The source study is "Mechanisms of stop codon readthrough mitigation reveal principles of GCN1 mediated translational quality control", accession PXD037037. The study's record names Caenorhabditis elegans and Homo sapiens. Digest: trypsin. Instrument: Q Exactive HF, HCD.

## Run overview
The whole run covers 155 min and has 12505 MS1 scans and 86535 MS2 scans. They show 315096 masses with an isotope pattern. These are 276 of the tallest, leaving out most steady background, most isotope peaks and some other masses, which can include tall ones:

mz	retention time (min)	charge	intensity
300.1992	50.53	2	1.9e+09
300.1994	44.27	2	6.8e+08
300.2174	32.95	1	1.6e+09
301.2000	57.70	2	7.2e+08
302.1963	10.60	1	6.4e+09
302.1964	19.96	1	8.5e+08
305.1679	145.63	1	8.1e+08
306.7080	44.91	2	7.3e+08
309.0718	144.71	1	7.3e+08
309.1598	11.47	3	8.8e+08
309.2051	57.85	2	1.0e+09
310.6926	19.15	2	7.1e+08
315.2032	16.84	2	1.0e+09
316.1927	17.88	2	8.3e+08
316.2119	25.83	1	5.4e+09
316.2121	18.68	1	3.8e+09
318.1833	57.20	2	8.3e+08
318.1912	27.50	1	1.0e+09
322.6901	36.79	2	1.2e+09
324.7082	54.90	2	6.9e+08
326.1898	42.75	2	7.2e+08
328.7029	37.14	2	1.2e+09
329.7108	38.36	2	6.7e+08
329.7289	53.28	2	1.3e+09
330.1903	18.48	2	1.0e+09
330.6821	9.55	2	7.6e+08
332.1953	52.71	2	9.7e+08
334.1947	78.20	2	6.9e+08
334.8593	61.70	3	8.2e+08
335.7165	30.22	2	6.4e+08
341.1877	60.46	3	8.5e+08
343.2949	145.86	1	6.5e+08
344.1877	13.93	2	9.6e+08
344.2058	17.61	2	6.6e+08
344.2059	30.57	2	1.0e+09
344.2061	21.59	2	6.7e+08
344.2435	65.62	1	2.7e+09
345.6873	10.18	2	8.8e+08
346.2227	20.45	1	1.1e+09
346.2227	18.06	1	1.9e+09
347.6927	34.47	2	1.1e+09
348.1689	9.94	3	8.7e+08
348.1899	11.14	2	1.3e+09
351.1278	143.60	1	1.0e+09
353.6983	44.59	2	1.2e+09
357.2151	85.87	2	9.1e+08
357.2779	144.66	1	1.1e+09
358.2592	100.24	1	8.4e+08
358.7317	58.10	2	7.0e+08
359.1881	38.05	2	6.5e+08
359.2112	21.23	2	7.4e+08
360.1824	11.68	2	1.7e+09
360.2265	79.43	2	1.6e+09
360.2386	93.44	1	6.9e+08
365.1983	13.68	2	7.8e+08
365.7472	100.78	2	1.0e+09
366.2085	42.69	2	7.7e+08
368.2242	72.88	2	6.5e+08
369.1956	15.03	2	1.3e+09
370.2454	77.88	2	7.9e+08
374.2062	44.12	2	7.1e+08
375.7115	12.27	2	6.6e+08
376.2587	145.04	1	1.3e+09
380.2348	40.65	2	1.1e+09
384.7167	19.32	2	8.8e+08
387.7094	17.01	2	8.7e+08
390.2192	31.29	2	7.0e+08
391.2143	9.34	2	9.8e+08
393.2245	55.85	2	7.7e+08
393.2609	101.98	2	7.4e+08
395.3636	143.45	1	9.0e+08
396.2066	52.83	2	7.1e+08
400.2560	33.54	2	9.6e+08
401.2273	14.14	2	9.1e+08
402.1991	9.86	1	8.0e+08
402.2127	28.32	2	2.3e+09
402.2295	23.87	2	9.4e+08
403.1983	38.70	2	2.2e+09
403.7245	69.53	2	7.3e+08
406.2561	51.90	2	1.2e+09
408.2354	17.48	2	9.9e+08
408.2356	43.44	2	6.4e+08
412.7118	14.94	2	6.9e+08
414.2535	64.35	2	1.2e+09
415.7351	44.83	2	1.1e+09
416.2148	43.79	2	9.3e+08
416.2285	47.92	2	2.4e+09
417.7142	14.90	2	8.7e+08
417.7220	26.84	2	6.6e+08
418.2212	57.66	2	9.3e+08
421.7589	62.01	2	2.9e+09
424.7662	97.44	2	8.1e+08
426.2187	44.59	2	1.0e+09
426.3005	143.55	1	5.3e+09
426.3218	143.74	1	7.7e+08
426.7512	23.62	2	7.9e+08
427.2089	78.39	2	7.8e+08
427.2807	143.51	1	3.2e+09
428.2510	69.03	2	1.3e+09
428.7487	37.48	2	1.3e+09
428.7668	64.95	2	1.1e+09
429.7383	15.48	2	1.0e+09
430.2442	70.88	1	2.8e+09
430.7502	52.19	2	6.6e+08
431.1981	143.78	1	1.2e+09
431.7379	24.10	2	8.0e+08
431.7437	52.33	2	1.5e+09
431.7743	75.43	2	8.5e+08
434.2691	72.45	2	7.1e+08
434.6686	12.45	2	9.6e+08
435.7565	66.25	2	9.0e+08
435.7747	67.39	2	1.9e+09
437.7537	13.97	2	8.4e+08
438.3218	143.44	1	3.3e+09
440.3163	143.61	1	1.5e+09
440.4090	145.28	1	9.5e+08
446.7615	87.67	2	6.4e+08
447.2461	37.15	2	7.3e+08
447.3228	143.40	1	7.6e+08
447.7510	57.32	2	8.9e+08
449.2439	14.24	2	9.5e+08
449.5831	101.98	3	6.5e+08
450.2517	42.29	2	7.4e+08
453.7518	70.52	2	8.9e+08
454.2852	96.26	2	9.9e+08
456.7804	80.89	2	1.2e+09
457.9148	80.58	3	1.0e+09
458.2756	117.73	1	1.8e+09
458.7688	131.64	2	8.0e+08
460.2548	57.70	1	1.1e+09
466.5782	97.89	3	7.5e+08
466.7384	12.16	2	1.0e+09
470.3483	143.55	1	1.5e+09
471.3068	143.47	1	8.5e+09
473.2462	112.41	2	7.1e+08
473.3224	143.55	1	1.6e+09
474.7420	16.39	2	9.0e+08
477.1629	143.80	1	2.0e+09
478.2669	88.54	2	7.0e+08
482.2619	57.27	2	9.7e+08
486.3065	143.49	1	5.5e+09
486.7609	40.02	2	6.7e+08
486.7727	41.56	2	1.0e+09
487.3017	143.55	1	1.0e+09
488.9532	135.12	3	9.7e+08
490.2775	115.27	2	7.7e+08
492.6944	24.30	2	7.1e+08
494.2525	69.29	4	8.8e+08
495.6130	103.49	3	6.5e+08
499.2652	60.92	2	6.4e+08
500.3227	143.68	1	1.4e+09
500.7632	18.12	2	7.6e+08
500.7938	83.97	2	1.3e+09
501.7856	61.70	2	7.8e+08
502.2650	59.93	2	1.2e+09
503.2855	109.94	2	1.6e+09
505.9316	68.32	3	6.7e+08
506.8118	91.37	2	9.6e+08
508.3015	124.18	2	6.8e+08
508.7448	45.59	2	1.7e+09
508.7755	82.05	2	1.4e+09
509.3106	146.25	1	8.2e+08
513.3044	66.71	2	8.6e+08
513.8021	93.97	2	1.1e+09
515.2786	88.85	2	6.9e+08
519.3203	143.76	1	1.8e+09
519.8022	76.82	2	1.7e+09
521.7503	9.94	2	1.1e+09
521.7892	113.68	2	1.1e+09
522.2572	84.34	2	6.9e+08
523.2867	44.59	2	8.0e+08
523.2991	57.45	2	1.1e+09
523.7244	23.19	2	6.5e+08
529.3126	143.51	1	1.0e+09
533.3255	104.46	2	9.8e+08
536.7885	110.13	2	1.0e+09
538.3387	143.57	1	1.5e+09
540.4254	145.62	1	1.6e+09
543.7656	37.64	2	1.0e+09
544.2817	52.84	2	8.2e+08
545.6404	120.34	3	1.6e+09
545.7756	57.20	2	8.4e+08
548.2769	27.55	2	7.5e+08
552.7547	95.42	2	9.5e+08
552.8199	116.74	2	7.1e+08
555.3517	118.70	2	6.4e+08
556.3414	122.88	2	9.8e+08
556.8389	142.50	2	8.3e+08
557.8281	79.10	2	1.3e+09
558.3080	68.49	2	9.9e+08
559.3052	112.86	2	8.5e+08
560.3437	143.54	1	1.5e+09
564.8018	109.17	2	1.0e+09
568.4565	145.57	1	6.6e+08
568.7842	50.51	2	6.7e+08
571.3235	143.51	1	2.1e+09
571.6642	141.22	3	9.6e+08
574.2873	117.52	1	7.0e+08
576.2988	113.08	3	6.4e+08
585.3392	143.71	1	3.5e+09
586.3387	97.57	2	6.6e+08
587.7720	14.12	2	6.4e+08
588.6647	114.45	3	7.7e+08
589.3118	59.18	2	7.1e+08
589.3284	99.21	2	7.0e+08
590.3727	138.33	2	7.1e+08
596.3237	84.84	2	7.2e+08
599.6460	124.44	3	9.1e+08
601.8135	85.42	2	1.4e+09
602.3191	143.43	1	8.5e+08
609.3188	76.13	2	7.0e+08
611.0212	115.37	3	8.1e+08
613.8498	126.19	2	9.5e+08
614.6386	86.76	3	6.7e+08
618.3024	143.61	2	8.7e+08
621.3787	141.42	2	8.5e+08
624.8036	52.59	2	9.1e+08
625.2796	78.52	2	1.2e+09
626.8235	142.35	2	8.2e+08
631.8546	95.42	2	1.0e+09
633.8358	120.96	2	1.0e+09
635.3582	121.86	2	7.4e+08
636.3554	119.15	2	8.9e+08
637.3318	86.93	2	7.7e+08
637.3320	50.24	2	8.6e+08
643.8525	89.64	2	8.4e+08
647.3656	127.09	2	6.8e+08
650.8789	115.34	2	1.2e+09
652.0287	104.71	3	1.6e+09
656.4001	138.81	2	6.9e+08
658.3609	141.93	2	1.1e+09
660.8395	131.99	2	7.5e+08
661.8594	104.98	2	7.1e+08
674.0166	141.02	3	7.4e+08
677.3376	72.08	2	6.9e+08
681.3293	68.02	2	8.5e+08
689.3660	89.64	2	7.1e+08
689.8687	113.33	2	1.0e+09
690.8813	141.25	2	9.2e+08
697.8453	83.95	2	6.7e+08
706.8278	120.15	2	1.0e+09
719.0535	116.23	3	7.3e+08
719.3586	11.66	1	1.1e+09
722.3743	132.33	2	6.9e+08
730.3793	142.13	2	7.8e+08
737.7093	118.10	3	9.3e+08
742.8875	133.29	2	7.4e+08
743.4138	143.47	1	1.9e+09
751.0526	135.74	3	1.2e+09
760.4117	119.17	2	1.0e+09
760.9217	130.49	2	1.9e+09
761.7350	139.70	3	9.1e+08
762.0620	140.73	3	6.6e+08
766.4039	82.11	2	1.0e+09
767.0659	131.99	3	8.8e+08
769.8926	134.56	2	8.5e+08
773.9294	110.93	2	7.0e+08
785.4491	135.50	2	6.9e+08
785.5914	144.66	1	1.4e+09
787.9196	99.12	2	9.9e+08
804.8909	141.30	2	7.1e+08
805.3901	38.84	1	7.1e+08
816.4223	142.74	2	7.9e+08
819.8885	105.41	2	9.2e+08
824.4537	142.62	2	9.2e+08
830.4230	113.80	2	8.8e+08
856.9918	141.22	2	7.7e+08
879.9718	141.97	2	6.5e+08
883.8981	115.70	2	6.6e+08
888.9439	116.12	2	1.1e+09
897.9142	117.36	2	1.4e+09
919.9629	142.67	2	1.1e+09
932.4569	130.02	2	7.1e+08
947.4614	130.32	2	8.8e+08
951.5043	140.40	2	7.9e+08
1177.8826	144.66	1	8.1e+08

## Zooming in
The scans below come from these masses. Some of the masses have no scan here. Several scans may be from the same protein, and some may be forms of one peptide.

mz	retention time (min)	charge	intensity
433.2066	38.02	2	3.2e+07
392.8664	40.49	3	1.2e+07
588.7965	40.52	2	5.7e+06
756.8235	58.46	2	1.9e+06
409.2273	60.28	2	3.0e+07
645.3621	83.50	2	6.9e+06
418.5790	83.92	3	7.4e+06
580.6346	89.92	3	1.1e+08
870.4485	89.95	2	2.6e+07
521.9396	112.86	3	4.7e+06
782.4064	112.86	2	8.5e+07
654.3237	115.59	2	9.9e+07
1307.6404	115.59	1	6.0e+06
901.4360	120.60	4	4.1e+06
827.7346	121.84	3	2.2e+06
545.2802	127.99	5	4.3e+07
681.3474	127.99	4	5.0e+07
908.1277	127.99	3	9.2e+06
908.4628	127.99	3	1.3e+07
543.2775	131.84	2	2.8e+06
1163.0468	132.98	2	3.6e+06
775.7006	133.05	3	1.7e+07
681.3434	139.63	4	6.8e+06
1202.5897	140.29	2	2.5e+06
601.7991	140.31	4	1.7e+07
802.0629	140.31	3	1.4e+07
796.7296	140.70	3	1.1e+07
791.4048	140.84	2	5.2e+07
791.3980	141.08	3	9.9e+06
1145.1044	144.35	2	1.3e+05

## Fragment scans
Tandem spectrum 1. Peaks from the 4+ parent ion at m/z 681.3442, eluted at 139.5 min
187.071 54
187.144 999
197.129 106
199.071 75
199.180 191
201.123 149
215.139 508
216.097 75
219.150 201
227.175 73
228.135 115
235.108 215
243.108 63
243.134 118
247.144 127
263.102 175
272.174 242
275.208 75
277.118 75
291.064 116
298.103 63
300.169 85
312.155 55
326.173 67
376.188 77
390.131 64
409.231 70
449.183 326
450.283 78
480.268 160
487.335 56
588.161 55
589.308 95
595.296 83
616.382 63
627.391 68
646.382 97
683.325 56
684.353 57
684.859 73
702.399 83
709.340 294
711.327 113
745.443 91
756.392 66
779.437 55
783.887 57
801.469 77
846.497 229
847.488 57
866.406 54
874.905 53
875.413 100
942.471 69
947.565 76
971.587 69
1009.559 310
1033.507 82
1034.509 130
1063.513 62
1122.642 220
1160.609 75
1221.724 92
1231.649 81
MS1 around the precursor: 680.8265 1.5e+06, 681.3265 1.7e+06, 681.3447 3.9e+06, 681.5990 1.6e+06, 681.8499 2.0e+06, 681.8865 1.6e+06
Proposed peptides:
1. LLNQELEFETHHAAYFYEAIRK (0.90)
Source protein: Vitellogenin-2 (vit-2, P05690)
Peak annotations: 487.335 [y4+], 616.382 [y5+], 779.437 [y6+], 1160.609 [y9+], 1231.649 [y10+], 684.859 [y11++], 227.175 [b2+], 199.180 [a2+]
Looks chimeric with: SM[+15.9949]EPHIEQIMAHITNYVNDAHPR (4+), giving 272.174 [y2+], 409.231 [y3+], 480.268 [y4+], 595.296 [y5+], 709.340 [y6+]

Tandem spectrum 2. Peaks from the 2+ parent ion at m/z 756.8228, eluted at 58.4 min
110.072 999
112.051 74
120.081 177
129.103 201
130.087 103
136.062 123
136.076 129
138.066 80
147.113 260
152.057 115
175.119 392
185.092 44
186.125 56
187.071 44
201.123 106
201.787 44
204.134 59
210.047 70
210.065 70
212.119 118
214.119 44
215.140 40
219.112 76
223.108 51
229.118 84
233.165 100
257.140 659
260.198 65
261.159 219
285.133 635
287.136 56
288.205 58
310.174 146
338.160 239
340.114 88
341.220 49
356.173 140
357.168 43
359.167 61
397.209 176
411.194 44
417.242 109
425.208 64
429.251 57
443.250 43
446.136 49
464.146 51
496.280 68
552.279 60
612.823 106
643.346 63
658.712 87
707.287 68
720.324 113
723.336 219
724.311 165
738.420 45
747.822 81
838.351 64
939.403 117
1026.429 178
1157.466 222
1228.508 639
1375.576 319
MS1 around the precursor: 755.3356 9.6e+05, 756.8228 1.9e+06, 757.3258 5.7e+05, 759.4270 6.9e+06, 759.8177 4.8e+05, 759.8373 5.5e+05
Proposed peptides:
1. HFAMSTNPC[+57.0215]YQ[+0.9840]R (0.95)
Source protein: Vitellogenin-2 (vit-2, P05690)
Peak annotations: 175.119 [y1+], 724.311 [y5+], 838.351 [y6+], 939.403 [y7+], 1026.429 [y8+], 1157.466 [y9+], 1228.508 [y10+], 1375.576 [y11+], 285.133 [b2+], 356.173 [b3+], 287.136 [y2-NH3+], 707.287 [y5-NH3+], 338.160 [b3-H2O+], 257.140 [a2+], 747.822 [precursor-H2O++], 219.112 [int. FA], 110.072 [imm H], 120.081 [imm F], 136.076 [imm Y]

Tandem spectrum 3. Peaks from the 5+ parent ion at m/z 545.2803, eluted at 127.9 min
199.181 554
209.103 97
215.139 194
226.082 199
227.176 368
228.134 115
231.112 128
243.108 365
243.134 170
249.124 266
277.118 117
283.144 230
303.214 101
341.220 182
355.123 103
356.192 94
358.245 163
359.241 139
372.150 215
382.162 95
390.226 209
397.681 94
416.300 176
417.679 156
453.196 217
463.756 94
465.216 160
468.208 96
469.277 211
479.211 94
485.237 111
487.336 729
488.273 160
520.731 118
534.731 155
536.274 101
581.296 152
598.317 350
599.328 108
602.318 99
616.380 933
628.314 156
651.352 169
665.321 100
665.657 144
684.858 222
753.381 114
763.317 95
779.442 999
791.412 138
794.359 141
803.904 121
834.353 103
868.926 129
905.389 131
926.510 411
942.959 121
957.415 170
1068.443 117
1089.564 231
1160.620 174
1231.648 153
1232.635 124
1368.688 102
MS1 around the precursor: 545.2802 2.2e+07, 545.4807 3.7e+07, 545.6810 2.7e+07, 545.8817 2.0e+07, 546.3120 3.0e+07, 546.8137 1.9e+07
The same neutral mass as scan 1, in a different charge state, but 12 min earlier. Recurring here: scan 1's b2+, y4+, y5+, y6+, y9+, y10+ and y11++.
Proposed peptides:
1. LLNQELEFETHHAAYFYEAIRK (0.99)
Source protein: Vitellogenin-2 (vit-2, P05690)
Peak annotations: 303.214 [y2+], 416.300 [y3+], 487.336 [y4+], 616.380 [y5+], 779.442 [y6+], 390.226 [y6++], 926.510 [y7+], 463.756 [y7++], 1089.564 [y8+], 1160.620 [y9+], 1231.648 [y10+], 1368.688 [y11+], 684.858 [y11++], 753.381 [y12++], 803.904 [y13++], 536.274 [y13+++], 628.314 [y15+++], 227.176 [b2+], 341.220 [b3+], 469.277 [b4+], 598.317 [b5+], 581.296 [b5-NH3+], 199.181 [a2+], 209.103 [int. HA], 215.139 [int. EL-CO], 228.134 [int. LN], 243.108 [int. NQ], 243.134 [int. EL], 249.124 [int. EF-CO], 277.118 [int. EF], 356.192 [int. LNQ], 372.150 [int. NQE], 485.237 [int. LNQE]

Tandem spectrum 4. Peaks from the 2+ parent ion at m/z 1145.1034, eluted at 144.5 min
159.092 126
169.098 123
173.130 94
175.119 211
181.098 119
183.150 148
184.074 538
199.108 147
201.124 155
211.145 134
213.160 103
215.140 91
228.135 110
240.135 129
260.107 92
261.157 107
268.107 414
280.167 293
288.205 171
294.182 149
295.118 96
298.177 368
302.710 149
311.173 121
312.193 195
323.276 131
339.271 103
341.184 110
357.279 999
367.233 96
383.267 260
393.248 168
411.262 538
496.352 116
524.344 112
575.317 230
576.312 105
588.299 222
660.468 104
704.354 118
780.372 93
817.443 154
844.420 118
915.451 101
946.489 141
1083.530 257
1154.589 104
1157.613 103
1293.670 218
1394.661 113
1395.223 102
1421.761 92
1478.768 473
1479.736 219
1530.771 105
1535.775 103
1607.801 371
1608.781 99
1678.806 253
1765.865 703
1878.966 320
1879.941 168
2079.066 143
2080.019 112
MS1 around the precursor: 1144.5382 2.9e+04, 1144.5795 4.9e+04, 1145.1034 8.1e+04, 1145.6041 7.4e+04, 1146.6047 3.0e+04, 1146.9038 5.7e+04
Proposed peptides:
1. IPTVISAEGQFSLELEGTELR (0.99)
Source protein: Vitellogenin-2 (vit-2, P05690)
Peak annotations: 175.119 [y1+], 288.205 [y2+], 575.317 [y5+], 704.354 [y6+], 817.443 [y7+], 946.489 [y8+], 1293.670 [y11+], 1478.768 [y13+], 1607.801 [y14+], 1765.865 [y16+], 1878.966 [y17+], 2079.066 [y19+], 211.145 [b2+], 312.193 [b3+], 411.262 [b4+], 524.344 [b5+], 294.182 [b3-H2O+], 393.248 [b4-H2O+], 183.150 [a2+], 383.267 [a4+], 496.352 [a5+], 280.167 [int. PTV-H2O], 298.177 [int. PTV]

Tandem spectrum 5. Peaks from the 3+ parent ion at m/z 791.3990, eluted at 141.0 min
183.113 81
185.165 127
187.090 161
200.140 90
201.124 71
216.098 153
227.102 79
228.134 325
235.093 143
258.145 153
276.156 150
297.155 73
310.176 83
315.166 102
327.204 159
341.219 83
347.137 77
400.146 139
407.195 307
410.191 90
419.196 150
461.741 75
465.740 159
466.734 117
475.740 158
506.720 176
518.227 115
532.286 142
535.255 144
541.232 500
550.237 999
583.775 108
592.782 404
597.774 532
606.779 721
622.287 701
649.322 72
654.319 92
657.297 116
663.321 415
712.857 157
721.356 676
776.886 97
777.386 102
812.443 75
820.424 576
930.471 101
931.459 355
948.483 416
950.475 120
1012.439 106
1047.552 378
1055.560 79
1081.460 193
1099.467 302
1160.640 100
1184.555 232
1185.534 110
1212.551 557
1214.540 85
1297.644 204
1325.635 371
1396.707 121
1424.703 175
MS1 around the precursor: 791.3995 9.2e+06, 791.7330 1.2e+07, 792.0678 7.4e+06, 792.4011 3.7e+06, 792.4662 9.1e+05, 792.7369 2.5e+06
Proposed peptides:
1. MMHTRPEESLLVQVVSQMEK (0.99)
Source protein: Vitellogenin-2 (vit-2, P05690) (or a close relative)
Peak annotations: 276.156 [y2+], 407.195 [y3+], 535.255 [y4+], 622.287 [y5+], 721.356 [y6+], 820.424 [y7+], 948.483 [y8+], 1047.552 [y9+], 1160.640 [y10+], 1055.560 [y18++], 400.146 [b3+], 657.297 [b5+], 1012.439 [b8+], 506.720 [b8++], 1099.467 [b9+], 550.237 [b9++], 1212.551 [b10+], 606.779 [b10++], 1325.635 [b11+], 663.321 [b11++], 1424.703 [b12+], 712.857 [b12++], 776.886 [b13++], 258.145 [y2-H2O+], 518.227 [y4-NH3+], 930.471 [y8-H2O+], 931.459 [y8-NH3+], 465.740 [y8-H2O++], 1081.460 [b9-H2O+], 541.232 [b9-H2O++], 597.774 [b10-H2O++], 654.319 [b11-H2O++], 235.093 [a2+], 1184.555 [a10+], 1297.644 [a11+], 1396.707 [a12+], 183.113 [int. SL-H2O], 200.140 [int. VQ-CO], 201.124 [int. SL], 216.098 [int. SQ], 227.102 [int. PE], 228.134 [int. VQ], 297.155 [int. VSQ-H2O], 315.166 [int. VSQ], 327.204 [int. VQV], 341.219 [int. LVQ], 347.137 [int. SQM], 777.386 [b13++ iso1]

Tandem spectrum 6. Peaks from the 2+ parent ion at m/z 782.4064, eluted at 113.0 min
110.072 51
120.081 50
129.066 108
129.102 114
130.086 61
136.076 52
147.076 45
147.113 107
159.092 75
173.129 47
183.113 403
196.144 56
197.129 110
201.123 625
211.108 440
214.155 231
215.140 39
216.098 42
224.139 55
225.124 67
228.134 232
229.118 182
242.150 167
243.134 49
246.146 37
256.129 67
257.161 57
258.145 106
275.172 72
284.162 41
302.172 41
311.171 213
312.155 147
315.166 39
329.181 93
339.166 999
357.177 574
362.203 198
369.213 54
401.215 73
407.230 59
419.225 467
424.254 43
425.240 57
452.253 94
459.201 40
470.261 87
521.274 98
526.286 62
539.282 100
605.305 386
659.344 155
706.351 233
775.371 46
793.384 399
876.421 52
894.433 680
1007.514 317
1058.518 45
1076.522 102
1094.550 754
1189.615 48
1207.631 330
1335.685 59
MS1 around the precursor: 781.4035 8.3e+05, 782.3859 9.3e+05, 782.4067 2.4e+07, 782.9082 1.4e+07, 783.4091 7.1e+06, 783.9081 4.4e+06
Proposed peptides:
1. EVQLSLTSTWGSQK (0.99)
Source protein: Vitellogenin-2 (vit-2, P05690) (or a close relative)
Peak annotations: 147.113 [y1+], 275.172 [y2+], 362.203 [y3+], 419.225 [y4+], 605.305 [y5+], 706.351 [y6+], 793.384 [y7+], 894.433 [y8+], 1007.514 [y9+], 1094.550 [y10+], 1207.631 [y11+], 1335.685 [y12+], 229.118 [b2+], 357.177 [b3+], 470.261 [b4+], 129.102 [y1-H2O+], 130.086 [y1-NH3+], 257.161 [y2-H2O+], 258.145 [y2-NH3+], 401.215 [y4-H2O+], 775.371 [y7-H2O+], 876.421 [y8-H2O+], 1189.615 [y11-H2O+], 659.344 [y12-H2O++], 211.108 [b2-H2O+], 339.166 [b3-H2O+], 452.253 [b4-H2O+], 539.282 [b5-H2O+], 201.123 [a2+], 329.181 [a3+], 197.129 [int. LT-H2O], 214.155 [int. QL-CO], 215.140 [int. LT], 216.098 [int. SQ], 228.134 [int. VQ], 242.150 [int. QL], 284.162 [int. SLT-H2O], 302.172 [int. SLT], 459.201 [int. WGSQ], 159.092 [imm W]

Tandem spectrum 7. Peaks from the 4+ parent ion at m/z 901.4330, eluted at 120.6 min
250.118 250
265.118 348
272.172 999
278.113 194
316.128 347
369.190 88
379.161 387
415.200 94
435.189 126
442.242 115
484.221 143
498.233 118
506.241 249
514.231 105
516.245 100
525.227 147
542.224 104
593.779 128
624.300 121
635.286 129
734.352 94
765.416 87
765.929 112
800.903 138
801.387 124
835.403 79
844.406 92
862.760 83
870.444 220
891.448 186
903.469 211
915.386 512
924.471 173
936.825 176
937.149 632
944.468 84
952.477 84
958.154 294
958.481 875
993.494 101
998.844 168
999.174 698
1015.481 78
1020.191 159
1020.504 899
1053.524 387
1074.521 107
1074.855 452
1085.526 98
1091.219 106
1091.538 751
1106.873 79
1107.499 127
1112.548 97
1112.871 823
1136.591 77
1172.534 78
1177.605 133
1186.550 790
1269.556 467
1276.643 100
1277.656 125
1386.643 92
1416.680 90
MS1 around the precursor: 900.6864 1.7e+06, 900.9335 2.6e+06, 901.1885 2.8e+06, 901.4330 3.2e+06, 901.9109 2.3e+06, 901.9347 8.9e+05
Proposed peptides:
1. TYNYWTVSSRPENN[+0.9840]ENDRVVVQLTVEPM[+15.9949]SR selected as M+2 (0.30)
2. TYNYWTVSSRPEN[+0.9840]NENDRVVVQLTVEPM[+15.9949]SR selected as M+2 (0.25)
3. TYNYWTVSSRPENNEN[+0.9840]DRVVVQLTVEPM[+15.9949]SR selected as M+2 (0.15)
4. TYNYWTVSSRPENNENDRVVVQ[+0.9840]LTVEPM[+15.9949]SR selected as M+2 (0.10)
5. anything else (0.20)
Source protein: Vitellogenin-2 (vit-2, P05690), if the peptide is right
Peak annotations for the first candidate: 506.241 [y4+], 635.286 [y5+], 734.352 [y6+], 835.403 [y7+], 765.416 [y13++], 944.468 [y16++], 862.760 [y22+++], 958.481 [y25+++], 1020.504 [y26+++], 1074.855 [y27+++], 1112.871 [y28+++], 265.118 [b2+], 379.161 [b3+], 542.224 [b4+], 442.242 [y4-CH4SO+], 993.494 [y17-NH3++], 514.231 [a4+]

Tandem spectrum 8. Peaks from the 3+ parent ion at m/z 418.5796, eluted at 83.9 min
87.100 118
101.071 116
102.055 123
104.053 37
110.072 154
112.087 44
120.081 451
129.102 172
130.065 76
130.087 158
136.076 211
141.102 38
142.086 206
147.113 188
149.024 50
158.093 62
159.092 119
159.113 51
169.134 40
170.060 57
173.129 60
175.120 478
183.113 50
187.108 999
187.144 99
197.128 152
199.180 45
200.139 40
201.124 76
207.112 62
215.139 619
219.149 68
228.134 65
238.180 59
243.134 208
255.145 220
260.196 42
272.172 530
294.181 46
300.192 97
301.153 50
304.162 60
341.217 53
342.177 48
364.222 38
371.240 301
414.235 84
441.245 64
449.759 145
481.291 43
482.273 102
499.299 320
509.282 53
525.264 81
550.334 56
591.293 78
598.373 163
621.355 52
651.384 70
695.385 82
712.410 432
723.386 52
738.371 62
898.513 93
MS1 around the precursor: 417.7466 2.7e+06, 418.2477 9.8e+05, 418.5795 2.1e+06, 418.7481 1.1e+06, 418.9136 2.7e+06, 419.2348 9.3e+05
Proposed peptides:
1. IELK[+58.0055]NVQVPR (0.75)
2. anything else (0.25)
Source protein: Vitellogenin-2 (vit-2, P05690), if the peptide is right
Peak annotations: 175.120 [y1+], 272.172 [y2+], 371.240 [y3+], 499.299 [y4+], 598.373 [y5+], 712.410 [y6+], 898.513 [y7+], 449.759 [y7++], 243.134 [b2+], 158.093 [y1-NH3+], 255.145 [y2-NH3+], 481.291 [y4-H2O+], 482.273 [y4-NH3+], 695.385 [y6-NH3+], 441.245 [y7-NH3++], 215.139 [a2+], 169.134 [int. VP-CO], 197.128 [int. VP], 200.139 [int. VQ-CO], 228.134 [int. VQ], 300.192 [int. LK[+58.0055]], 301.153 [int. K[+58.0055]N], 342.177 [int. NVQ], 414.235 [int. LK[+58.0055]N], 101.071 [imm Q], 102.055 [imm E], 112.087 [imm R-NH3]

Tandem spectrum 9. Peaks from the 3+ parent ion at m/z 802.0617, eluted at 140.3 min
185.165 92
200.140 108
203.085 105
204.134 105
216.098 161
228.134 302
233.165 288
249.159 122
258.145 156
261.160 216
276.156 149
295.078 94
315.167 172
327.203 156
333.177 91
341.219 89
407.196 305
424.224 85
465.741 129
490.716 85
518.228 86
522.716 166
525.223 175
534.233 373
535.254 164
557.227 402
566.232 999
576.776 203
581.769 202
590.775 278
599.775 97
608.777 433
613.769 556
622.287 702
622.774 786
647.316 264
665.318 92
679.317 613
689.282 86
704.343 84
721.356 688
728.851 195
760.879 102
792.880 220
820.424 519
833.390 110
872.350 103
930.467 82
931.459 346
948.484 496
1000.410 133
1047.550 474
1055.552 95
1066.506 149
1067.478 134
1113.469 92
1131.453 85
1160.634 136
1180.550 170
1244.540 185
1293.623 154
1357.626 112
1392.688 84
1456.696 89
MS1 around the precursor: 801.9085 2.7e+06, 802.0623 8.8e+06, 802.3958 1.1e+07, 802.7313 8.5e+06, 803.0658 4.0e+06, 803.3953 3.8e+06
Against scan 5, this peptide measures about 31.99 Da heavier. Shared peaks include that scan's y4+, y5+, y6+, y7+, y8+, y9+, y10+ and y18++. Shifted by that mass, divided by the ion's charge: that scan's b5+ to 689.282, b8++ to 522.716, b9+ to 1131.453, b9++ to 566.232, b10+ to 1244.540.
Proposed peptides:
1. M[+15.9949]M[+15.9949]HTRPEESLLVQVVSQMEK (0.99)
Source protein: Vitellogenin-2 (vit-2, P05690) (or a close relative)
Peak annotations: 276.156 [y2+], 407.196 [y3+], 535.254 [y4+], 622.287 [y5+], 721.356 [y6+], 820.424 [y7+], 948.484 [y8+], 1047.550 [y9+], 1160.634 [y10+], 1055.552 [y18++], 295.078 [b2+], 689.282 [b5+], 522.716 [b8++], 1131.453 [b9+], 566.232 [b9++], 1244.540 [b10+], 622.774 [b10++], 1357.626 [b11+], 679.317 [b11++], 1456.696 [b12+], 728.851 [b12++], 792.880 [b13++], 258.145 [y2-H2O+], 518.228 [y4-NH3+], 930.467 [y8-H2O+], 931.459 [y8-NH3+], 465.741 [y8-H2O++], 557.227 [b9-H2O++], 1180.550 [b10-CH4SO+], 613.769 [b10-H2O++], 1293.623 [b11-CH4SO+], 1392.688 [b12-CH4SO+], 200.140 [int. VQ-CO], 216.098 [int. SQ], 228.134 [int. VQ], 315.167 [int. VSQ], 327.203 [int. VQV], 341.219 [int. LVQ]
Looks chimeric with: NYQHEAEQLQESLEEEIEGK (3+), giving 204.134 [y2+], 333.177 [y3+], 704.343 [y6+], 833.390 [y7+], 872.350 [b7+], 1000.410 [b8+]

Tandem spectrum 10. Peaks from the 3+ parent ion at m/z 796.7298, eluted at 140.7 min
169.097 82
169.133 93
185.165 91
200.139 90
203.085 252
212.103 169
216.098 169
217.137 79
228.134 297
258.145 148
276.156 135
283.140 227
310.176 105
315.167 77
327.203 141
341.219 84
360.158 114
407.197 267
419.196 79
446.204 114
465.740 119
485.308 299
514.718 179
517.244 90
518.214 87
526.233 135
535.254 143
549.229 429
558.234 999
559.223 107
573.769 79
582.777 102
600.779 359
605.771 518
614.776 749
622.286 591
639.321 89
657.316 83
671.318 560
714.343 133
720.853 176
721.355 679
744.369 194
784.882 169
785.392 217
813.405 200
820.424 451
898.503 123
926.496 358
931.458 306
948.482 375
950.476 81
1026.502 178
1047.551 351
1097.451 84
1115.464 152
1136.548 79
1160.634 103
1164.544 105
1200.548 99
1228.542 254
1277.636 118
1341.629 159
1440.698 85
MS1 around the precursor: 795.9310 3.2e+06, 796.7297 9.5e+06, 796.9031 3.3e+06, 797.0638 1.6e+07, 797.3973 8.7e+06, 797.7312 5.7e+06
Relative to scan 9, the neutral mass is about 16.00 Da lighter. The peaks in common include that scan's y3+, y4+, y5+, y6+, y7+, y8+, y9+ and y10+. Moved by the same mass, divided by the ion's charge: that scan's b8++ to 514.718, b9+ to 1115.464, b9++ to 558.234, b10+ to 1228.542, b10++ to 614.776.
Proposed peptides:
1. MM[+15.9949]HTRPEESLLVQVVSQMEK (0.65)
2. M[+15.9949]MHTRPEESLLVQVVSQMEK (0.30)
Too few site-determining ions to place the modification firmly.
Source protein: Vitellogenin-2 (vit-2, P05690) (or a close relative)
Peak annotations for the first candidate: 276.156 [y2+], 407.197 [y3+], 535.254 [y4+], 622.286 [y5+], 721.355 [y6+], 820.424 [y7+], 948.482 [y8+], 1047.551 [y9+], 1160.634 [y10+], 514.718 [b8++], 1115.464 [b9+], 558.234 [b9++], 1228.542 [b10+], 614.776 [b10++], 1341.629 [b11+], 671.318 [b11++], 1440.698 [b12+], 720.853 [b12++], 784.882 [b13++], 258.145 [y2-H2O+], 517.244 [y4-H2O+], 931.458 [y8-NH3+], 465.740 [y8-H2O++], 1097.451 [b9-H2O+], 549.229 [b9-H2O++], 1164.544 [b10-CH4SO+], 605.771 [b10-H2O++], 1277.636 [b11-CH4SO+], 1200.548 [a10+], 200.139 [int. VQ-CO], 216.098 [int. SQ], 228.134 [int. VQ], 315.167 [int. VSQ], 327.203 [int. VQV], 341.219 [int. LVQ], 446.204 [int. VSQM]

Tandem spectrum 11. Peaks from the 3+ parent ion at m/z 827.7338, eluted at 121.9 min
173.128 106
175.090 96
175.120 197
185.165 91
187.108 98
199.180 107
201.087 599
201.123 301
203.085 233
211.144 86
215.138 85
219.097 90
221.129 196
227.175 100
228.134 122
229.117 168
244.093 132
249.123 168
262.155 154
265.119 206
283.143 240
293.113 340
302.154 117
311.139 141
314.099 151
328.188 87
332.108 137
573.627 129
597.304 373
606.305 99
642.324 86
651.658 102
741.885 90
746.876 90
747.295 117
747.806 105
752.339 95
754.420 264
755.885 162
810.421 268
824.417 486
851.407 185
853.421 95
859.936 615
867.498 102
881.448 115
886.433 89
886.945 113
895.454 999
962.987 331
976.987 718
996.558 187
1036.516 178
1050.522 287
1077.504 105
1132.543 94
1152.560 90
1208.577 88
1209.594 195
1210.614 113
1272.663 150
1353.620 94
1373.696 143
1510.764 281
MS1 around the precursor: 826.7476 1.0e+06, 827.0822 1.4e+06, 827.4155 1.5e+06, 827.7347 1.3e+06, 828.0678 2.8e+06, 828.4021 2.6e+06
Proposed peptides:
1. RLLNQELEFETHHAAYFYEA (0.99)
Source protein: Vitellogenin-2 (vit-2, P05690)
Peak annotations: 219.097 [y2+], 754.420 [b6+], 867.498 [b7+], 996.558 [b8+], 1272.663 [b10+], 1373.696 [b11+], 1510.764 [b12+], 755.885 [b12++], 824.417 [b13++], 859.936 [b14++], 895.454 [b15++], 976.987 [b16++], 1050.522 [b17++], 201.087 [y2-H2O+], 746.876 [b12-H2O++], 886.945 [b15-NH3++], 199.180 [int. LL-CO], 227.175 [int. LL], 228.134 [int. LN], 265.119 [int. YE-CO], 283.143 [int. YF-CO], 293.113 [int. YE], 311.139 [int. YF]

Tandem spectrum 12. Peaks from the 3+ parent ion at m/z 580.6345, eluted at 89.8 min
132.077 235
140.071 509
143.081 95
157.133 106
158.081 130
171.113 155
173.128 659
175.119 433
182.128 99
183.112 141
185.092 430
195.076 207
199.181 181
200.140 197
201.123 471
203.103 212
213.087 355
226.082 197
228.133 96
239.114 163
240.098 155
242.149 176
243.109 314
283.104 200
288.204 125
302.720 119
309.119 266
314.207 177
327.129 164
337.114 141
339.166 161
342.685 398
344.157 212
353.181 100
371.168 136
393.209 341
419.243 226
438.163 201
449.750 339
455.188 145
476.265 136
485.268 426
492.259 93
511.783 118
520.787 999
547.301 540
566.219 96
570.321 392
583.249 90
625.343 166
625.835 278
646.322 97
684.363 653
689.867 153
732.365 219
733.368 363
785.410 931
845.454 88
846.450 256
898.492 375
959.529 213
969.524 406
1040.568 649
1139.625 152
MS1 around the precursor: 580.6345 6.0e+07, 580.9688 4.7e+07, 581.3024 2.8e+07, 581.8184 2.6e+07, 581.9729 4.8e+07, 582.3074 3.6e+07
Proposed peptides:
1. ETNQQVAALTHQMIR (0.99)
Source protein: Vitellogenin-2 (vit-2, P05690) (or a close relative)
Peak annotations: 175.119 [y1+], 288.204 [y2+], 419.243 [y3+], 547.301 [y4+], 684.363 [y5+], 342.685 [y5++], 785.410 [y6+], 393.209 [y6++], 898.492 [y7+], 449.750 [y7++], 969.524 [y8+], 485.268 [y8++], 1040.568 [y9+], 520.787 [y9++], 1139.625 [y10+], 570.321 [y10++], 476.265 [y8-H2O++], 511.783 [y9-H2O++], 625.343 [y11-H2O++], 625.835 [y11-NH3++], 689.867 [y12-NH3++], 213.087 [b2-H2O+], 327.129 [b3-H2O+], 455.188 [b4-H2O+], 583.249 [b5-H2O+], 203.103 [a2+], 143.081 [int. AA], 171.113 [int. VA], 200.140 [int. QV-CO], 228.133 [int. QV], 239.114 [int. TH], 242.149 [int. VAA], 243.109 [int. NQ], 344.157 [int. TNQ], 371.168 [int. NQQ]

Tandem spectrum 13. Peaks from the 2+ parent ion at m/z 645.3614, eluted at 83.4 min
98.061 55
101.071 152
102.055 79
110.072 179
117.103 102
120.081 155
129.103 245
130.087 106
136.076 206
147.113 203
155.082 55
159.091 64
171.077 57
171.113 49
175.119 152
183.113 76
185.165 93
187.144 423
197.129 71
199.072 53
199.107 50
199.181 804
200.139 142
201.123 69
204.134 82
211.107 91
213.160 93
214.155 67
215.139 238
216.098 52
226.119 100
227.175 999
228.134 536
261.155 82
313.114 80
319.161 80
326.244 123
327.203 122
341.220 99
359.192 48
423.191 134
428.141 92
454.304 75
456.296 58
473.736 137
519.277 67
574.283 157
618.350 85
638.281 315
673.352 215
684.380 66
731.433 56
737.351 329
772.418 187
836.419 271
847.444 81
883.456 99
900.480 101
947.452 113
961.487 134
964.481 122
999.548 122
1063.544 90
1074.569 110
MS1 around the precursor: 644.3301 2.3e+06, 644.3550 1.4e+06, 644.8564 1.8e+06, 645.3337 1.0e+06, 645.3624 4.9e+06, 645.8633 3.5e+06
Proposed peptides:
1. LLVQVVSQM[+15.9949]EK (0.99)
Source protein: Vitellogenin-2 (vit-2, P05690) (or a close relative)
Peak annotations: 147.113 [y1+], 423.191 [y3+], 638.281 [y5+], 737.351 [y6+], 836.419 [y7+], 964.481 [y8+], 1063.544 [y9+], 227.175 [b2+], 326.244 [b3+], 454.304 [b4+], 129.103 [y1-H2O+], 130.087 [y1-NH3+], 359.192 [y3-CH4SO+], 574.283 [y5-CH4SO+], 673.352 [y6-CH4SO+], 772.418 [y7-CH4SO+], 900.480 [y8-CH4SO+], 947.452 [y8-NH3+], 473.736 [y8-H2O++], 999.548 [y9-CH4SO+], 199.181 [a2+], 327.203 [int. VQV], 341.220 [int. LVQ], 101.071 [imm Q], 102.055 [imm E]

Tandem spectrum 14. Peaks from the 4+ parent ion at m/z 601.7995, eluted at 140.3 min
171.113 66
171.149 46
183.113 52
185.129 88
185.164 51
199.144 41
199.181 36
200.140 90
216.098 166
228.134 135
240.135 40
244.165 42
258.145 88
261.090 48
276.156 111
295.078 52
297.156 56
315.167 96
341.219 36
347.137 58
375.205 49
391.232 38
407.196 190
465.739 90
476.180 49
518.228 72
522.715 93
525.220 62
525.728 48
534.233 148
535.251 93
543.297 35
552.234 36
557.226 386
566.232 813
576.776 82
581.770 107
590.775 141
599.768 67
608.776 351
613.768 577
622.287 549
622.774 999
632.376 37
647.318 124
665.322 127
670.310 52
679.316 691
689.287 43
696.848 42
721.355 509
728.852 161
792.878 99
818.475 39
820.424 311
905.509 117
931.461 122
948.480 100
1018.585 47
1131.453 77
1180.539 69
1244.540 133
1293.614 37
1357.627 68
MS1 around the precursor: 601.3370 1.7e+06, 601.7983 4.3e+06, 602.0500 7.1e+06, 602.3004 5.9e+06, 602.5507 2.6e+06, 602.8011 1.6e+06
The same neutral mass as scan 9, in a different charge state and at about the same time. Recurring here: scan 9's b13++, y2+, y3+, y4+, y5+, y6+, y7+ and y8+.
Proposed peptides:
1. M[+15.9949]M[+15.9949]HTRPEESLLVQVVSQMEK (0.99)
Source protein: Vitellogenin-2 (vit-2, P05690) (or a close relative)
Peak annotations: 276.156 [y2+], 407.196 [y3+], 535.251 [y4+], 622.287 [y5+], 721.355 [y6+], 820.424 [y7+], 948.480 [y8+], 295.078 [b2+], 689.287 [b5+], 522.715 [b8++], 1131.453 [b9+], 566.232 [b9++], 1244.540 [b10+], 622.774 [b10++], 1357.627 [b11+], 679.316 [b11++], 728.852 [b12++], 792.878 [b13++], 258.145 [y2-H2O+], 518.228 [y4-NH3+], 931.461 [y8-NH3+], 465.739 [y8-H2O++], 557.226 [b9-H2O++], 1180.539 [b10-CH4SO+], 613.768 [b10-H2O++], 670.310 [b11-H2O++], 171.149 [int. VV-CO], 199.144 [int. VV], 200.140 [int. VQ-CO], 216.098 [int. SQ], 228.134 [int. VQ], 261.090 [int. ME], 297.156 [int. VSQ-H2O], 315.167 [int. VSQ], 341.219 [int. LVQ], 347.137 [int. SQM], 476.180 [int. SQME]

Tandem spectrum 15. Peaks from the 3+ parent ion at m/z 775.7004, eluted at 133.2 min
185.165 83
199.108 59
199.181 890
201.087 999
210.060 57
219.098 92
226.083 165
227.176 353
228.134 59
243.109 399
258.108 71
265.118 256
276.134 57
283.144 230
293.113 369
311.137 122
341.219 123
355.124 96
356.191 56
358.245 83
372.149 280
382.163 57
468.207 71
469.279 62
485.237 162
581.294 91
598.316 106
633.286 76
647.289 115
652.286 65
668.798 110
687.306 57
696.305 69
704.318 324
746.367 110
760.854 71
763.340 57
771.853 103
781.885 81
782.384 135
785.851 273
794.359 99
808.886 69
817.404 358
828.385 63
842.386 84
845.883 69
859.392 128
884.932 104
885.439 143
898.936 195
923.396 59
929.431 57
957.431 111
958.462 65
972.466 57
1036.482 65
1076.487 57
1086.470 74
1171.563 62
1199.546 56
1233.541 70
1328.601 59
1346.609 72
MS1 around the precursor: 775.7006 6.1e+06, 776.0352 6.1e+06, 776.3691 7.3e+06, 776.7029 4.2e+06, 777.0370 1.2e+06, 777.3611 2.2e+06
Compared with scan 11, the neutral mass is about 156.10 Da lighter. The peaks in common include scan 11's y2+. Moved by the same mass, divided by the ion's charge: scan 11's b6+ to 598.316 (b5+ here), b13++ to 746.367 (b12++ here), b14++ to 781.885 (b13++ here), b15++ to 817.404 (b14++ here), b16++ to 898.936 (b15++ here).
Proposed peptides:
1. LLNQELEFETHHAAYFYEA (0.99)
Source protein: Vitellogenin-2 (vit-2, P05690)
Peak annotations: 219.098 [y2+], 382.163 [y3+], 763.340 [y6+], 227.176 [b2+], 341.219 [b3+], 469.279 [b4+], 598.316 [b5+], 746.367 [b12++], 781.885 [b13++], 817.404 [b14++], 898.936 [b15++], 972.466 [b16++], 201.087 [y2-H2O+], 581.294 [b5-NH3+], 808.886 [b14-NH3++], 199.181 [a2+], 356.191 [int. LNQ], 372.149 [int. NQE], 485.237 [int. LNQE], 782.384 [b13++ iso1]

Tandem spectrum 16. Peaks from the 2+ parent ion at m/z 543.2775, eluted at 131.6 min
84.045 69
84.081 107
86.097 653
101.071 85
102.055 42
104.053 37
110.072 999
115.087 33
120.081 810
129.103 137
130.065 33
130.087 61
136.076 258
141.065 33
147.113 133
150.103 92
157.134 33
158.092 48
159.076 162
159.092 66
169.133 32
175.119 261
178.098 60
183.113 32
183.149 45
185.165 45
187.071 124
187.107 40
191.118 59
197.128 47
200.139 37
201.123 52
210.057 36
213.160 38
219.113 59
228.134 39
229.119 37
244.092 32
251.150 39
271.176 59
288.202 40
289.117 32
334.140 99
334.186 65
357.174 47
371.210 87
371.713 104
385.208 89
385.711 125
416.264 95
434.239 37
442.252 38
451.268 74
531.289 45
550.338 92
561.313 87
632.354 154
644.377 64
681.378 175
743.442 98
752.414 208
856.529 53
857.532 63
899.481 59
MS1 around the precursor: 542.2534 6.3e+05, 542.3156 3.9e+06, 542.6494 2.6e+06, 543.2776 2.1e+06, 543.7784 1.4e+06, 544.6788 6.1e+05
Proposed peptides:
1. DAFAMVYLR (0.99)
Source protein: Vitellogenin-2 (vit-2, P05690) (or a close relative)
Peak annotations: 175.119 [y1+], 288.202 [y2+], 451.268 [y3+], 550.338 [y4+], 681.378 [y5+], 752.414 [y6+], 899.481 [y7+], 187.071 [b2+], 334.140 [b3+], 158.092 [y1-NH3+], 271.176 [y2-NH3+], 434.239 [y3-NH3+], 159.076 [a2+], 191.118 [int. AF-CO], 219.113 [int. AF], 86.097 [imm L/I], 104.053 [imm M], 120.081 [imm F], 136.076 [imm Y]

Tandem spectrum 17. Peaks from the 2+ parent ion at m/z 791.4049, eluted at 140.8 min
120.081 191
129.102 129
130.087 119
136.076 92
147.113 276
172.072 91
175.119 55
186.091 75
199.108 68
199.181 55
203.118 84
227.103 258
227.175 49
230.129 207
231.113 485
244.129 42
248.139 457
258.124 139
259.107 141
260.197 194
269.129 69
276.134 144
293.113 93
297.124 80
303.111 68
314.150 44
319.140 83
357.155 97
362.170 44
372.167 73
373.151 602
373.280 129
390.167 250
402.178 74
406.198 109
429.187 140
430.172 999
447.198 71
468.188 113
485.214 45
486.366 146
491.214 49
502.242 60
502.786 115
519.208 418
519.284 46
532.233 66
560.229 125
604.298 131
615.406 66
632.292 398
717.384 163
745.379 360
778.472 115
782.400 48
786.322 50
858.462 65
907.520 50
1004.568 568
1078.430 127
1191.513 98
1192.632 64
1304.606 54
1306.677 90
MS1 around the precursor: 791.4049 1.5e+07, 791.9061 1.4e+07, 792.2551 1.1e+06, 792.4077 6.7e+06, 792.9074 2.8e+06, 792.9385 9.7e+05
Proposed peptides:
1. QFNGMPEYELLIK (0.99)
Source protein: Vitellogenin-2 (vit-2, P05690)
Peak annotations: 147.113 [y1+], 260.197 [y2+], 373.280 [y3+], 486.366 [y4+], 615.406 [y5+], 778.472 [y6+], 907.520 [y7+], 1004.568 [y8+], 502.786 [y8++], 1192.632 [y10+], 1306.677 [y11+], 276.134 [b2+], 447.198 [b4+], 129.102 [y1-H2O+], 130.087 [y1-NH3+], 258.124 [b2-H2O+], 259.107 [b2-NH3+], 372.167 [b3-H2O+], 373.151 [b3-NH3+], 429.187 [b4-H2O+], 430.172 [b4-NH3+], 560.229 [b5-H2O+], 786.322 [b7-H2O+], 1078.430 [b9-H2O+], 1191.513 [b10-H2O+], 1304.606 [b11-H2O+], 248.139 [a2+], 782.400 [precursor-H2O++], 172.072 [int. NG], 199.108 [int. PE-CO], 199.181 [int. LL-CO], 227.103 [int. PE], 227.175 [int. LL], 293.113 [int. EY], 303.111 [int. NGM], 319.140 [int. FNG], 390.167 [int. PEY], 406.198 [int. YEL], 519.208 [int. PEYE], 519.284 [int. YELL], 632.292 [int. PEYEL], 745.379 [int. PEYELL], 120.081 [imm F], 136.076 [imm Y]

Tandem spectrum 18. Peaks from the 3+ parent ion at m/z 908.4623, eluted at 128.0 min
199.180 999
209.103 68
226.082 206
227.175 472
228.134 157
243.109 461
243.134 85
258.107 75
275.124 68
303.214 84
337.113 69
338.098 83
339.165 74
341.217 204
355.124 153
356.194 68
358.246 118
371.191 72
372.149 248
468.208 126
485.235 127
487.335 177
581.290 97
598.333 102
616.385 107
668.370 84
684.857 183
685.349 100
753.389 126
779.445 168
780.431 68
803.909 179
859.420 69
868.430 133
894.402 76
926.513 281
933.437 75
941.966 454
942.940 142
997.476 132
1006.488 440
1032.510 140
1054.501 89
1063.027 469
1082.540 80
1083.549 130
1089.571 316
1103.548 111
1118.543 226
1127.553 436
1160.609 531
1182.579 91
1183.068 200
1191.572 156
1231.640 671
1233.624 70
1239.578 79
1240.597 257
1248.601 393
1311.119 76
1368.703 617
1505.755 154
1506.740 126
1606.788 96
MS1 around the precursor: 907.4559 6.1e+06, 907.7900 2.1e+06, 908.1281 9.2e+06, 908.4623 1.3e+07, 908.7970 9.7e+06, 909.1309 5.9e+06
Proposed peptides:
1. LLNQELEFETHHAAYFYEAIRK selected as M+1 (0.99)
Source protein: Vitellogenin-2 (vit-2, P05690)
Peak annotations: 303.214 [y2+], 487.335 [y4+], 616.385 [y5+], 779.445 [y6+], 926.513 [y7+], 1089.571 [y8+], 1160.609 [y9+], 1231.640 [y10+], 1368.703 [y11+], 684.857 [y11++], 1505.755 [y12+], 753.389 [y12++], 803.909 [y13++], 868.430 [y14++], 941.966 [y15++], 1006.488 [y16++], 1063.027 [y17++], 1127.553 [y18++], 1191.572 [y19++], 1248.601 [y20++], 227.175 [b2+], 341.217 [b3+], 859.420 [y14-H2O++], 997.476 [y16-H2O++], 1182.579 [y19-H2O++], 1183.068 [y19-NH3++], 581.290 [b5-NH3+], 199.180 [a2+], 209.103 [int. HA], 228.134 [int. LN], 243.109 [int. NQ], 243.134 [int. EL], 258.107 [int. QE], 275.124 [int. HH], 356.194 [int. LNQ], 371.191 [int. QEL], 372.149 [int. NQE], 485.235 [int. LNQE]

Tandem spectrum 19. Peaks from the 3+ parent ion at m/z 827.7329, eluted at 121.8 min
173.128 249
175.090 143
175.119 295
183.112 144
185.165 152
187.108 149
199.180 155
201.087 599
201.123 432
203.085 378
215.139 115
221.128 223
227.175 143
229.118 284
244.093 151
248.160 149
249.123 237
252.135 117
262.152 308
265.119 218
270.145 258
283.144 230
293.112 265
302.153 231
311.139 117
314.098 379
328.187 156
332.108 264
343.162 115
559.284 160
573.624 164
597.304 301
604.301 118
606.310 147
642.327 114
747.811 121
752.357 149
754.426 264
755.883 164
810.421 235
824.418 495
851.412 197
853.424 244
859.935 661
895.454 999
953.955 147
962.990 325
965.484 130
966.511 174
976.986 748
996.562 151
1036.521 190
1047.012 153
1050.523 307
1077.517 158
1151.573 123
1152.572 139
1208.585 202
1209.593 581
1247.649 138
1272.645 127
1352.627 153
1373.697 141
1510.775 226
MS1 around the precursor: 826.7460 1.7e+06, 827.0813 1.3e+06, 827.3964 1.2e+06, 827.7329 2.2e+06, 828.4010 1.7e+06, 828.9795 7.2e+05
The same precursor as scan 11 and at about the same time. Shared peaks include that scan's b11+, b12+, b12++, b13++, b14++, b15++, b16++ and b17++.
Proposed peptides:
1. RLLNQELEFETHHAAYFYEA (0.99)
Source protein: Vitellogenin-2 (vit-2, P05690)
Peak annotations: 754.426 [b6+], 996.562 [b8+], 1272.645 [b10+], 1373.697 [b11+], 1510.775 [b12+], 755.883 [b12++], 824.418 [b13++], 859.935 [b14++], 895.454 [b15++], 976.986 [b16++], 1050.523 [b17++], 201.087 [y2-H2O+], 851.412 [b14-NH3++]

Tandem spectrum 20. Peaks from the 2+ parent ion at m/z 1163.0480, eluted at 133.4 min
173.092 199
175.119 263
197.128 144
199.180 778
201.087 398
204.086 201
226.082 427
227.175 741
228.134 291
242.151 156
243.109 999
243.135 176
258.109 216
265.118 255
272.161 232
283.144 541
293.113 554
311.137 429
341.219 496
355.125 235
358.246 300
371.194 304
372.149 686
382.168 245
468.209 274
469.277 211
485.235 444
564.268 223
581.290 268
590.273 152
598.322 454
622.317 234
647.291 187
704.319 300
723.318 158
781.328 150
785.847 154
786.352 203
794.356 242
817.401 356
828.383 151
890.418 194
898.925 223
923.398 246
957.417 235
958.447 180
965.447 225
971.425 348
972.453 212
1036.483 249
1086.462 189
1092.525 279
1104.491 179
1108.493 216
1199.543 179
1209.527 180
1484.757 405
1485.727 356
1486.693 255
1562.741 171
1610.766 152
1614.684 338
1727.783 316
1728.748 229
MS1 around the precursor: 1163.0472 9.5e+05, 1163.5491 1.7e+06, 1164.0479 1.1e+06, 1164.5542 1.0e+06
Same neutral mass as scan 15, at another charge and at about the same time. Recurring here: that scan's b2+, b3+, b4+, b5+, b14++, b15++, b16++ and y3+.
Proposed peptides:
1. LLNQELEFETHHAAYFYEA (0.99)
Source protein: Vitellogenin-2 (vit-2, P05690)
Peak annotations: 382.168 [y3+], 971.425 [y8+], 1108.493 [y9+], 1209.527 [y10+], 1614.684 [y13+], 1727.783 [y14+], 227.175 [b2+], 341.219 [b3+], 469.277 [b4+], 598.322 [b5+], 1562.741 [b13+], 817.401 [b14++], 898.925 [b15++], 972.453 [b16++], 201.087 [y2-H2O+], 581.290 [b5-NH3+], 890.418 [b15-NH3++], 199.180 [a2+], 371.194 [int. QEL], 372.149 [int. NQE], 485.235 [int. LNQE]

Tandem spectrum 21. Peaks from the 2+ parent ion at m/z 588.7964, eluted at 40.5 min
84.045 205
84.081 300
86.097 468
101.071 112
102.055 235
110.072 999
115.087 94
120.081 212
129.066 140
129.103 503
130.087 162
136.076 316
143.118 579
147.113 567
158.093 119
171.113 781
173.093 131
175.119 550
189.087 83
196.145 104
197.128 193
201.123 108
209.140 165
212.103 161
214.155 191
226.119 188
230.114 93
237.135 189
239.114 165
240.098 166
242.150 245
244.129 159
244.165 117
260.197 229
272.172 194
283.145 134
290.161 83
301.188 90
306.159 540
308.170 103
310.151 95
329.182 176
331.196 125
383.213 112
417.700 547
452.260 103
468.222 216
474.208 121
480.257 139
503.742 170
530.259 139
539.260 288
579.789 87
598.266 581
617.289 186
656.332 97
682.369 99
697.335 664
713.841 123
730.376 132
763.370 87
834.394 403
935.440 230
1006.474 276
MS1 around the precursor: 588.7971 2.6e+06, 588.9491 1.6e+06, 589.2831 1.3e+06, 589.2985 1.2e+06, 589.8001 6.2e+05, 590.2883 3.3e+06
Proposed peptides:
1. VAATHVYEMR (0.99)
Source protein: Vitellogenin-2 (vit-2, P05690) (or a close relative)
Peak annotations: 175.119 [y1+], 306.159 [y2+], 598.266 [y4+], 697.335 [y5+], 834.394 [y6+], 417.700 [y6++], 935.440 [y7+], 468.222 [y7++], 1006.474 [y8+], 503.742 [y8++], 539.260 [y9++], 171.113 [b2+], 242.150 [b3+], 480.257 [b5+], 158.093 [y1-NH3+], 530.259 [y9-H2O++], 143.118 [a2+], 214.155 [a3+], 452.260 [a5+], 579.789 [precursor-H2O++], 173.093 [int. AT], 209.140 [int. HV-CO], 226.119 [int. AAT-H2O], 237.135 [int. HV], 239.114 [int. TH], 244.129 [int. AAT], 310.151 [int. ATH], 84.045 [imm E-H2O], 102.055 [imm E], 110.072 [imm H], 136.076 [imm Y]

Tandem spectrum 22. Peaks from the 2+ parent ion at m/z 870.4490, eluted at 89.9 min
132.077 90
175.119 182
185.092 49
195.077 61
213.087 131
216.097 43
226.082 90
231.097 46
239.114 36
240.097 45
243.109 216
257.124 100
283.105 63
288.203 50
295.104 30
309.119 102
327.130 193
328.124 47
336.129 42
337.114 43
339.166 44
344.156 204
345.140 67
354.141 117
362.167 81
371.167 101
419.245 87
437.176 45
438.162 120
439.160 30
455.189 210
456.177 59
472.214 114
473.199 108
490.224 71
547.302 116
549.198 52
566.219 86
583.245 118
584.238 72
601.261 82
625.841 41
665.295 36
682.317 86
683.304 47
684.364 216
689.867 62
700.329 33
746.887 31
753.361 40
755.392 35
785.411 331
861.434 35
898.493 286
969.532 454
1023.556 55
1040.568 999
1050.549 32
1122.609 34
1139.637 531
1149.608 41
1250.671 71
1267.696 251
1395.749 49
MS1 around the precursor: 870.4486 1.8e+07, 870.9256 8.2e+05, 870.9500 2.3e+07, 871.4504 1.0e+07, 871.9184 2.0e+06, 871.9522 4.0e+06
The same neutral mass as scan 12, at another charge and at about the same time. Recurring here: scan 12's y3+, y4+, y5+, y6+, y7+, y8+, y9+ and y10+.
Proposed peptides:
1. ETNQQVAALTHQMIR (0.99)
Source protein: Vitellogenin-2 (vit-2, P05690) (or a close relative)
Peak annotations: 175.119 [y1+], 288.203 [y2+], 419.245 [y3+], 547.302 [y4+], 684.364 [y5+], 785.411 [y6+], 898.493 [y7+], 969.532 [y8+], 1040.568 [y9+], 1139.637 [y10+], 1267.696 [y11+], 1395.749 [y12+], 231.097 [b2+], 345.140 [b3+], 473.199 [b4+], 601.261 [b5+], 700.329 [b6+], 1122.609 [y10-NH3+], 1250.671 [y11-NH3+], 625.841 [y11-NH3++], 689.867 [y12-NH3++], 746.887 [y13-NH3++], 213.087 [b2-H2O+], 327.130 [b3-H2O+], 455.189 [b4-H2O+], 456.177 [b4-NH3+], 583.245 [b5-H2O+], 584.238 [b5-NH3+], 682.317 [b6-H2O+], 683.304 [b6-NH3+], 753.361 [b7-H2O+], 861.434 [precursor-H2O++], 216.097 [int. TN], 239.114 [int. TH], 243.109 [int. NQ], 257.124 [int. QQ], 344.156 [int. TNQ], 371.167 [int. NQQ], 472.214 [int. TNQQ]

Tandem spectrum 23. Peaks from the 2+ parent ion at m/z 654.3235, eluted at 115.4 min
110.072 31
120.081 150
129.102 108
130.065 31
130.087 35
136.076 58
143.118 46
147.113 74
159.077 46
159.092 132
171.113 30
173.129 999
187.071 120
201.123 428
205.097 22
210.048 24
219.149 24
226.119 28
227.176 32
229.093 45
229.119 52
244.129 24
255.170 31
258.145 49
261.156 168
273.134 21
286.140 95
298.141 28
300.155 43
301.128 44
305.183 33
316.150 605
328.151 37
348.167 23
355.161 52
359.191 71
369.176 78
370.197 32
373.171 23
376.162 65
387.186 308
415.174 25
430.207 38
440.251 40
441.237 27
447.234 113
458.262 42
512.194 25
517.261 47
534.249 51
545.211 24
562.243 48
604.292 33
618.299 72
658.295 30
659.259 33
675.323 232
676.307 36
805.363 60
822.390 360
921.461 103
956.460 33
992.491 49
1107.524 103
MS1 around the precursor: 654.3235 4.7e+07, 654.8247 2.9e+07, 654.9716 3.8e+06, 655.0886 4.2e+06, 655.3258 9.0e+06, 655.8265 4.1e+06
Proposed peptides:
1. SLDAVFGGNWNK (0.99)
Source protein: Vitellogenin-2 (vit-2, P05690) (or a close relative)
Peak annotations: 147.113 [y1+], 261.156 [y2+], 447.234 [y3+], 618.299 [y5+], 675.323 [y6+], 822.390 [y7+], 921.461 [y8+], 992.491 [y9+], 1107.524 [y10+], 201.123 [b2+], 316.150 [b3+], 387.186 [b4+], 129.102 [y1-H2O+], 130.087 [y1-NH3+], 244.129 [y2-NH3+], 430.207 [y3-NH3+], 658.295 [y6-NH3+], 805.363 [y7-NH3+], 298.141 [b3-H2O+], 369.176 [b4-H2O+], 173.129 [a2+], 359.191 [a4+], 143.118 [int. AV-CO], 159.077 [int. DA-CO], 171.113 [int. AV], 187.071 [int. DA], 205.097 [int. FG], 229.093 [int. GGN], 229.119 [int. LD], 273.134 [int. NW-CO], 286.140 [int. DAV], 300.155 [int. LDA], 301.128 [int. NW], 376.162 [int. FGGN], 415.174 [int. NWN], 120.081 [imm F], 159.092 [imm W]

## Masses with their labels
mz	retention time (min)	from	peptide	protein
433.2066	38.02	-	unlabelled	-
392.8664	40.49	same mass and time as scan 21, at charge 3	VAATHVYEMR	vit-2 (or a close relative)
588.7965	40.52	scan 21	VAATHVYEMR	vit-2 (or a close relative)
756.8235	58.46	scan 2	HFAMSTNPC[+57.0215]YQ[+0.9840]R	vit-2
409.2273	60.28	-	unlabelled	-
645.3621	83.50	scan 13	LLVQVVSQM[+15.9949]EK	vit-2 (or a close relative)
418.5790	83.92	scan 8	IELK[+58.0055]NVQVPR (uncertain)	vit-2, if the peptide is right
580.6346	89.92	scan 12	ETNQQVAALTHQMIR	vit-2 (or a close relative)
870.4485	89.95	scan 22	ETNQQVAALTHQMIR	vit-2 (or a close relative)
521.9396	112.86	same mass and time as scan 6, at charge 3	EVQLSLTSTWGSQK	vit-2 (or a close relative)
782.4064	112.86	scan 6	EVQLSLTSTWGSQK	vit-2 (or a close relative)
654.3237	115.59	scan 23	SLDAVFGGNWNK	vit-2 (or a close relative)
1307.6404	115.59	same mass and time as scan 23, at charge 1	SLDAVFGGNWNK	vit-2 (or a close relative)
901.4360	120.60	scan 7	TYNYWTVSSRPENN[+0.9840]ENDRVVVQLTVEPM[+15.9949]SR selected as M+2 (only a guess)	vit-2, if the peptide is right
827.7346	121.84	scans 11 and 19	RLLNQELEFETHHAAYFYEA	vit-2
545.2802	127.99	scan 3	LLNQELEFETHHAAYFYEAIRK	vit-2
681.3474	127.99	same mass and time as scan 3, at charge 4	LLNQELEFETHHAAYFYEAIRK	vit-2
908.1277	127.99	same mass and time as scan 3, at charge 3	LLNQELEFETHHAAYFYEAIRK	vit-2
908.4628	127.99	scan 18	LLNQELEFETHHAAYFYEAIRK selected as M+1	vit-2
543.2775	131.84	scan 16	DAFAMVYLR	vit-2 (or a close relative)
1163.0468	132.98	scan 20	LLNQELEFETHHAAYFYEA	vit-2
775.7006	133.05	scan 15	LLNQELEFETHHAAYFYEA	vit-2
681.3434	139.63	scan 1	LLNQELEFETHHAAYFYEAIRK	vit-2
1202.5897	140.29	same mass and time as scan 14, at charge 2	M[+15.9949]M[+15.9949]HTRPEESLLVQVVSQMEK	vit-2 (or a close relative)
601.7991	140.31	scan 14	M[+15.9949]M[+15.9949]HTRPEESLLVQVVSQMEK	vit-2 (or a close relative)
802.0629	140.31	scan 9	M[+15.9949]M[+15.9949]HTRPEESLLVQVVSQMEK	vit-2 (or a close relative)
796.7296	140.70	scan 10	MM[+15.9949]HTRPEESLLVQVVSQMEK (site uncertain)	vit-2 (or a close relative)
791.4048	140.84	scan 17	QFNGMPEYELLIK	vit-2
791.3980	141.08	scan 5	MMHTRPEESLLVQVVSQMEK	vit-2 (or a close relative)
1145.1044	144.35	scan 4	IPTVISAEGQFSLELEGTELR	vit-2

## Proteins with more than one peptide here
- Scans 1, 2, 3, 4, 5, 6, 9, 10, 11, 12, 13, 14, 15, 16, 17, 18, 19, 20, 21, 22 and 23: 13 peptides of Vitellogenin-2 (vit-2, P05690). These scans cover residues 584-630, 690-701, 767-775, 811-833, 848-868, 877-886, 1152-1165 and 1191-1203 of its 1613 residues. 7 of the peptides could also come from a close relative. Scans 7 and 8 may belong here too.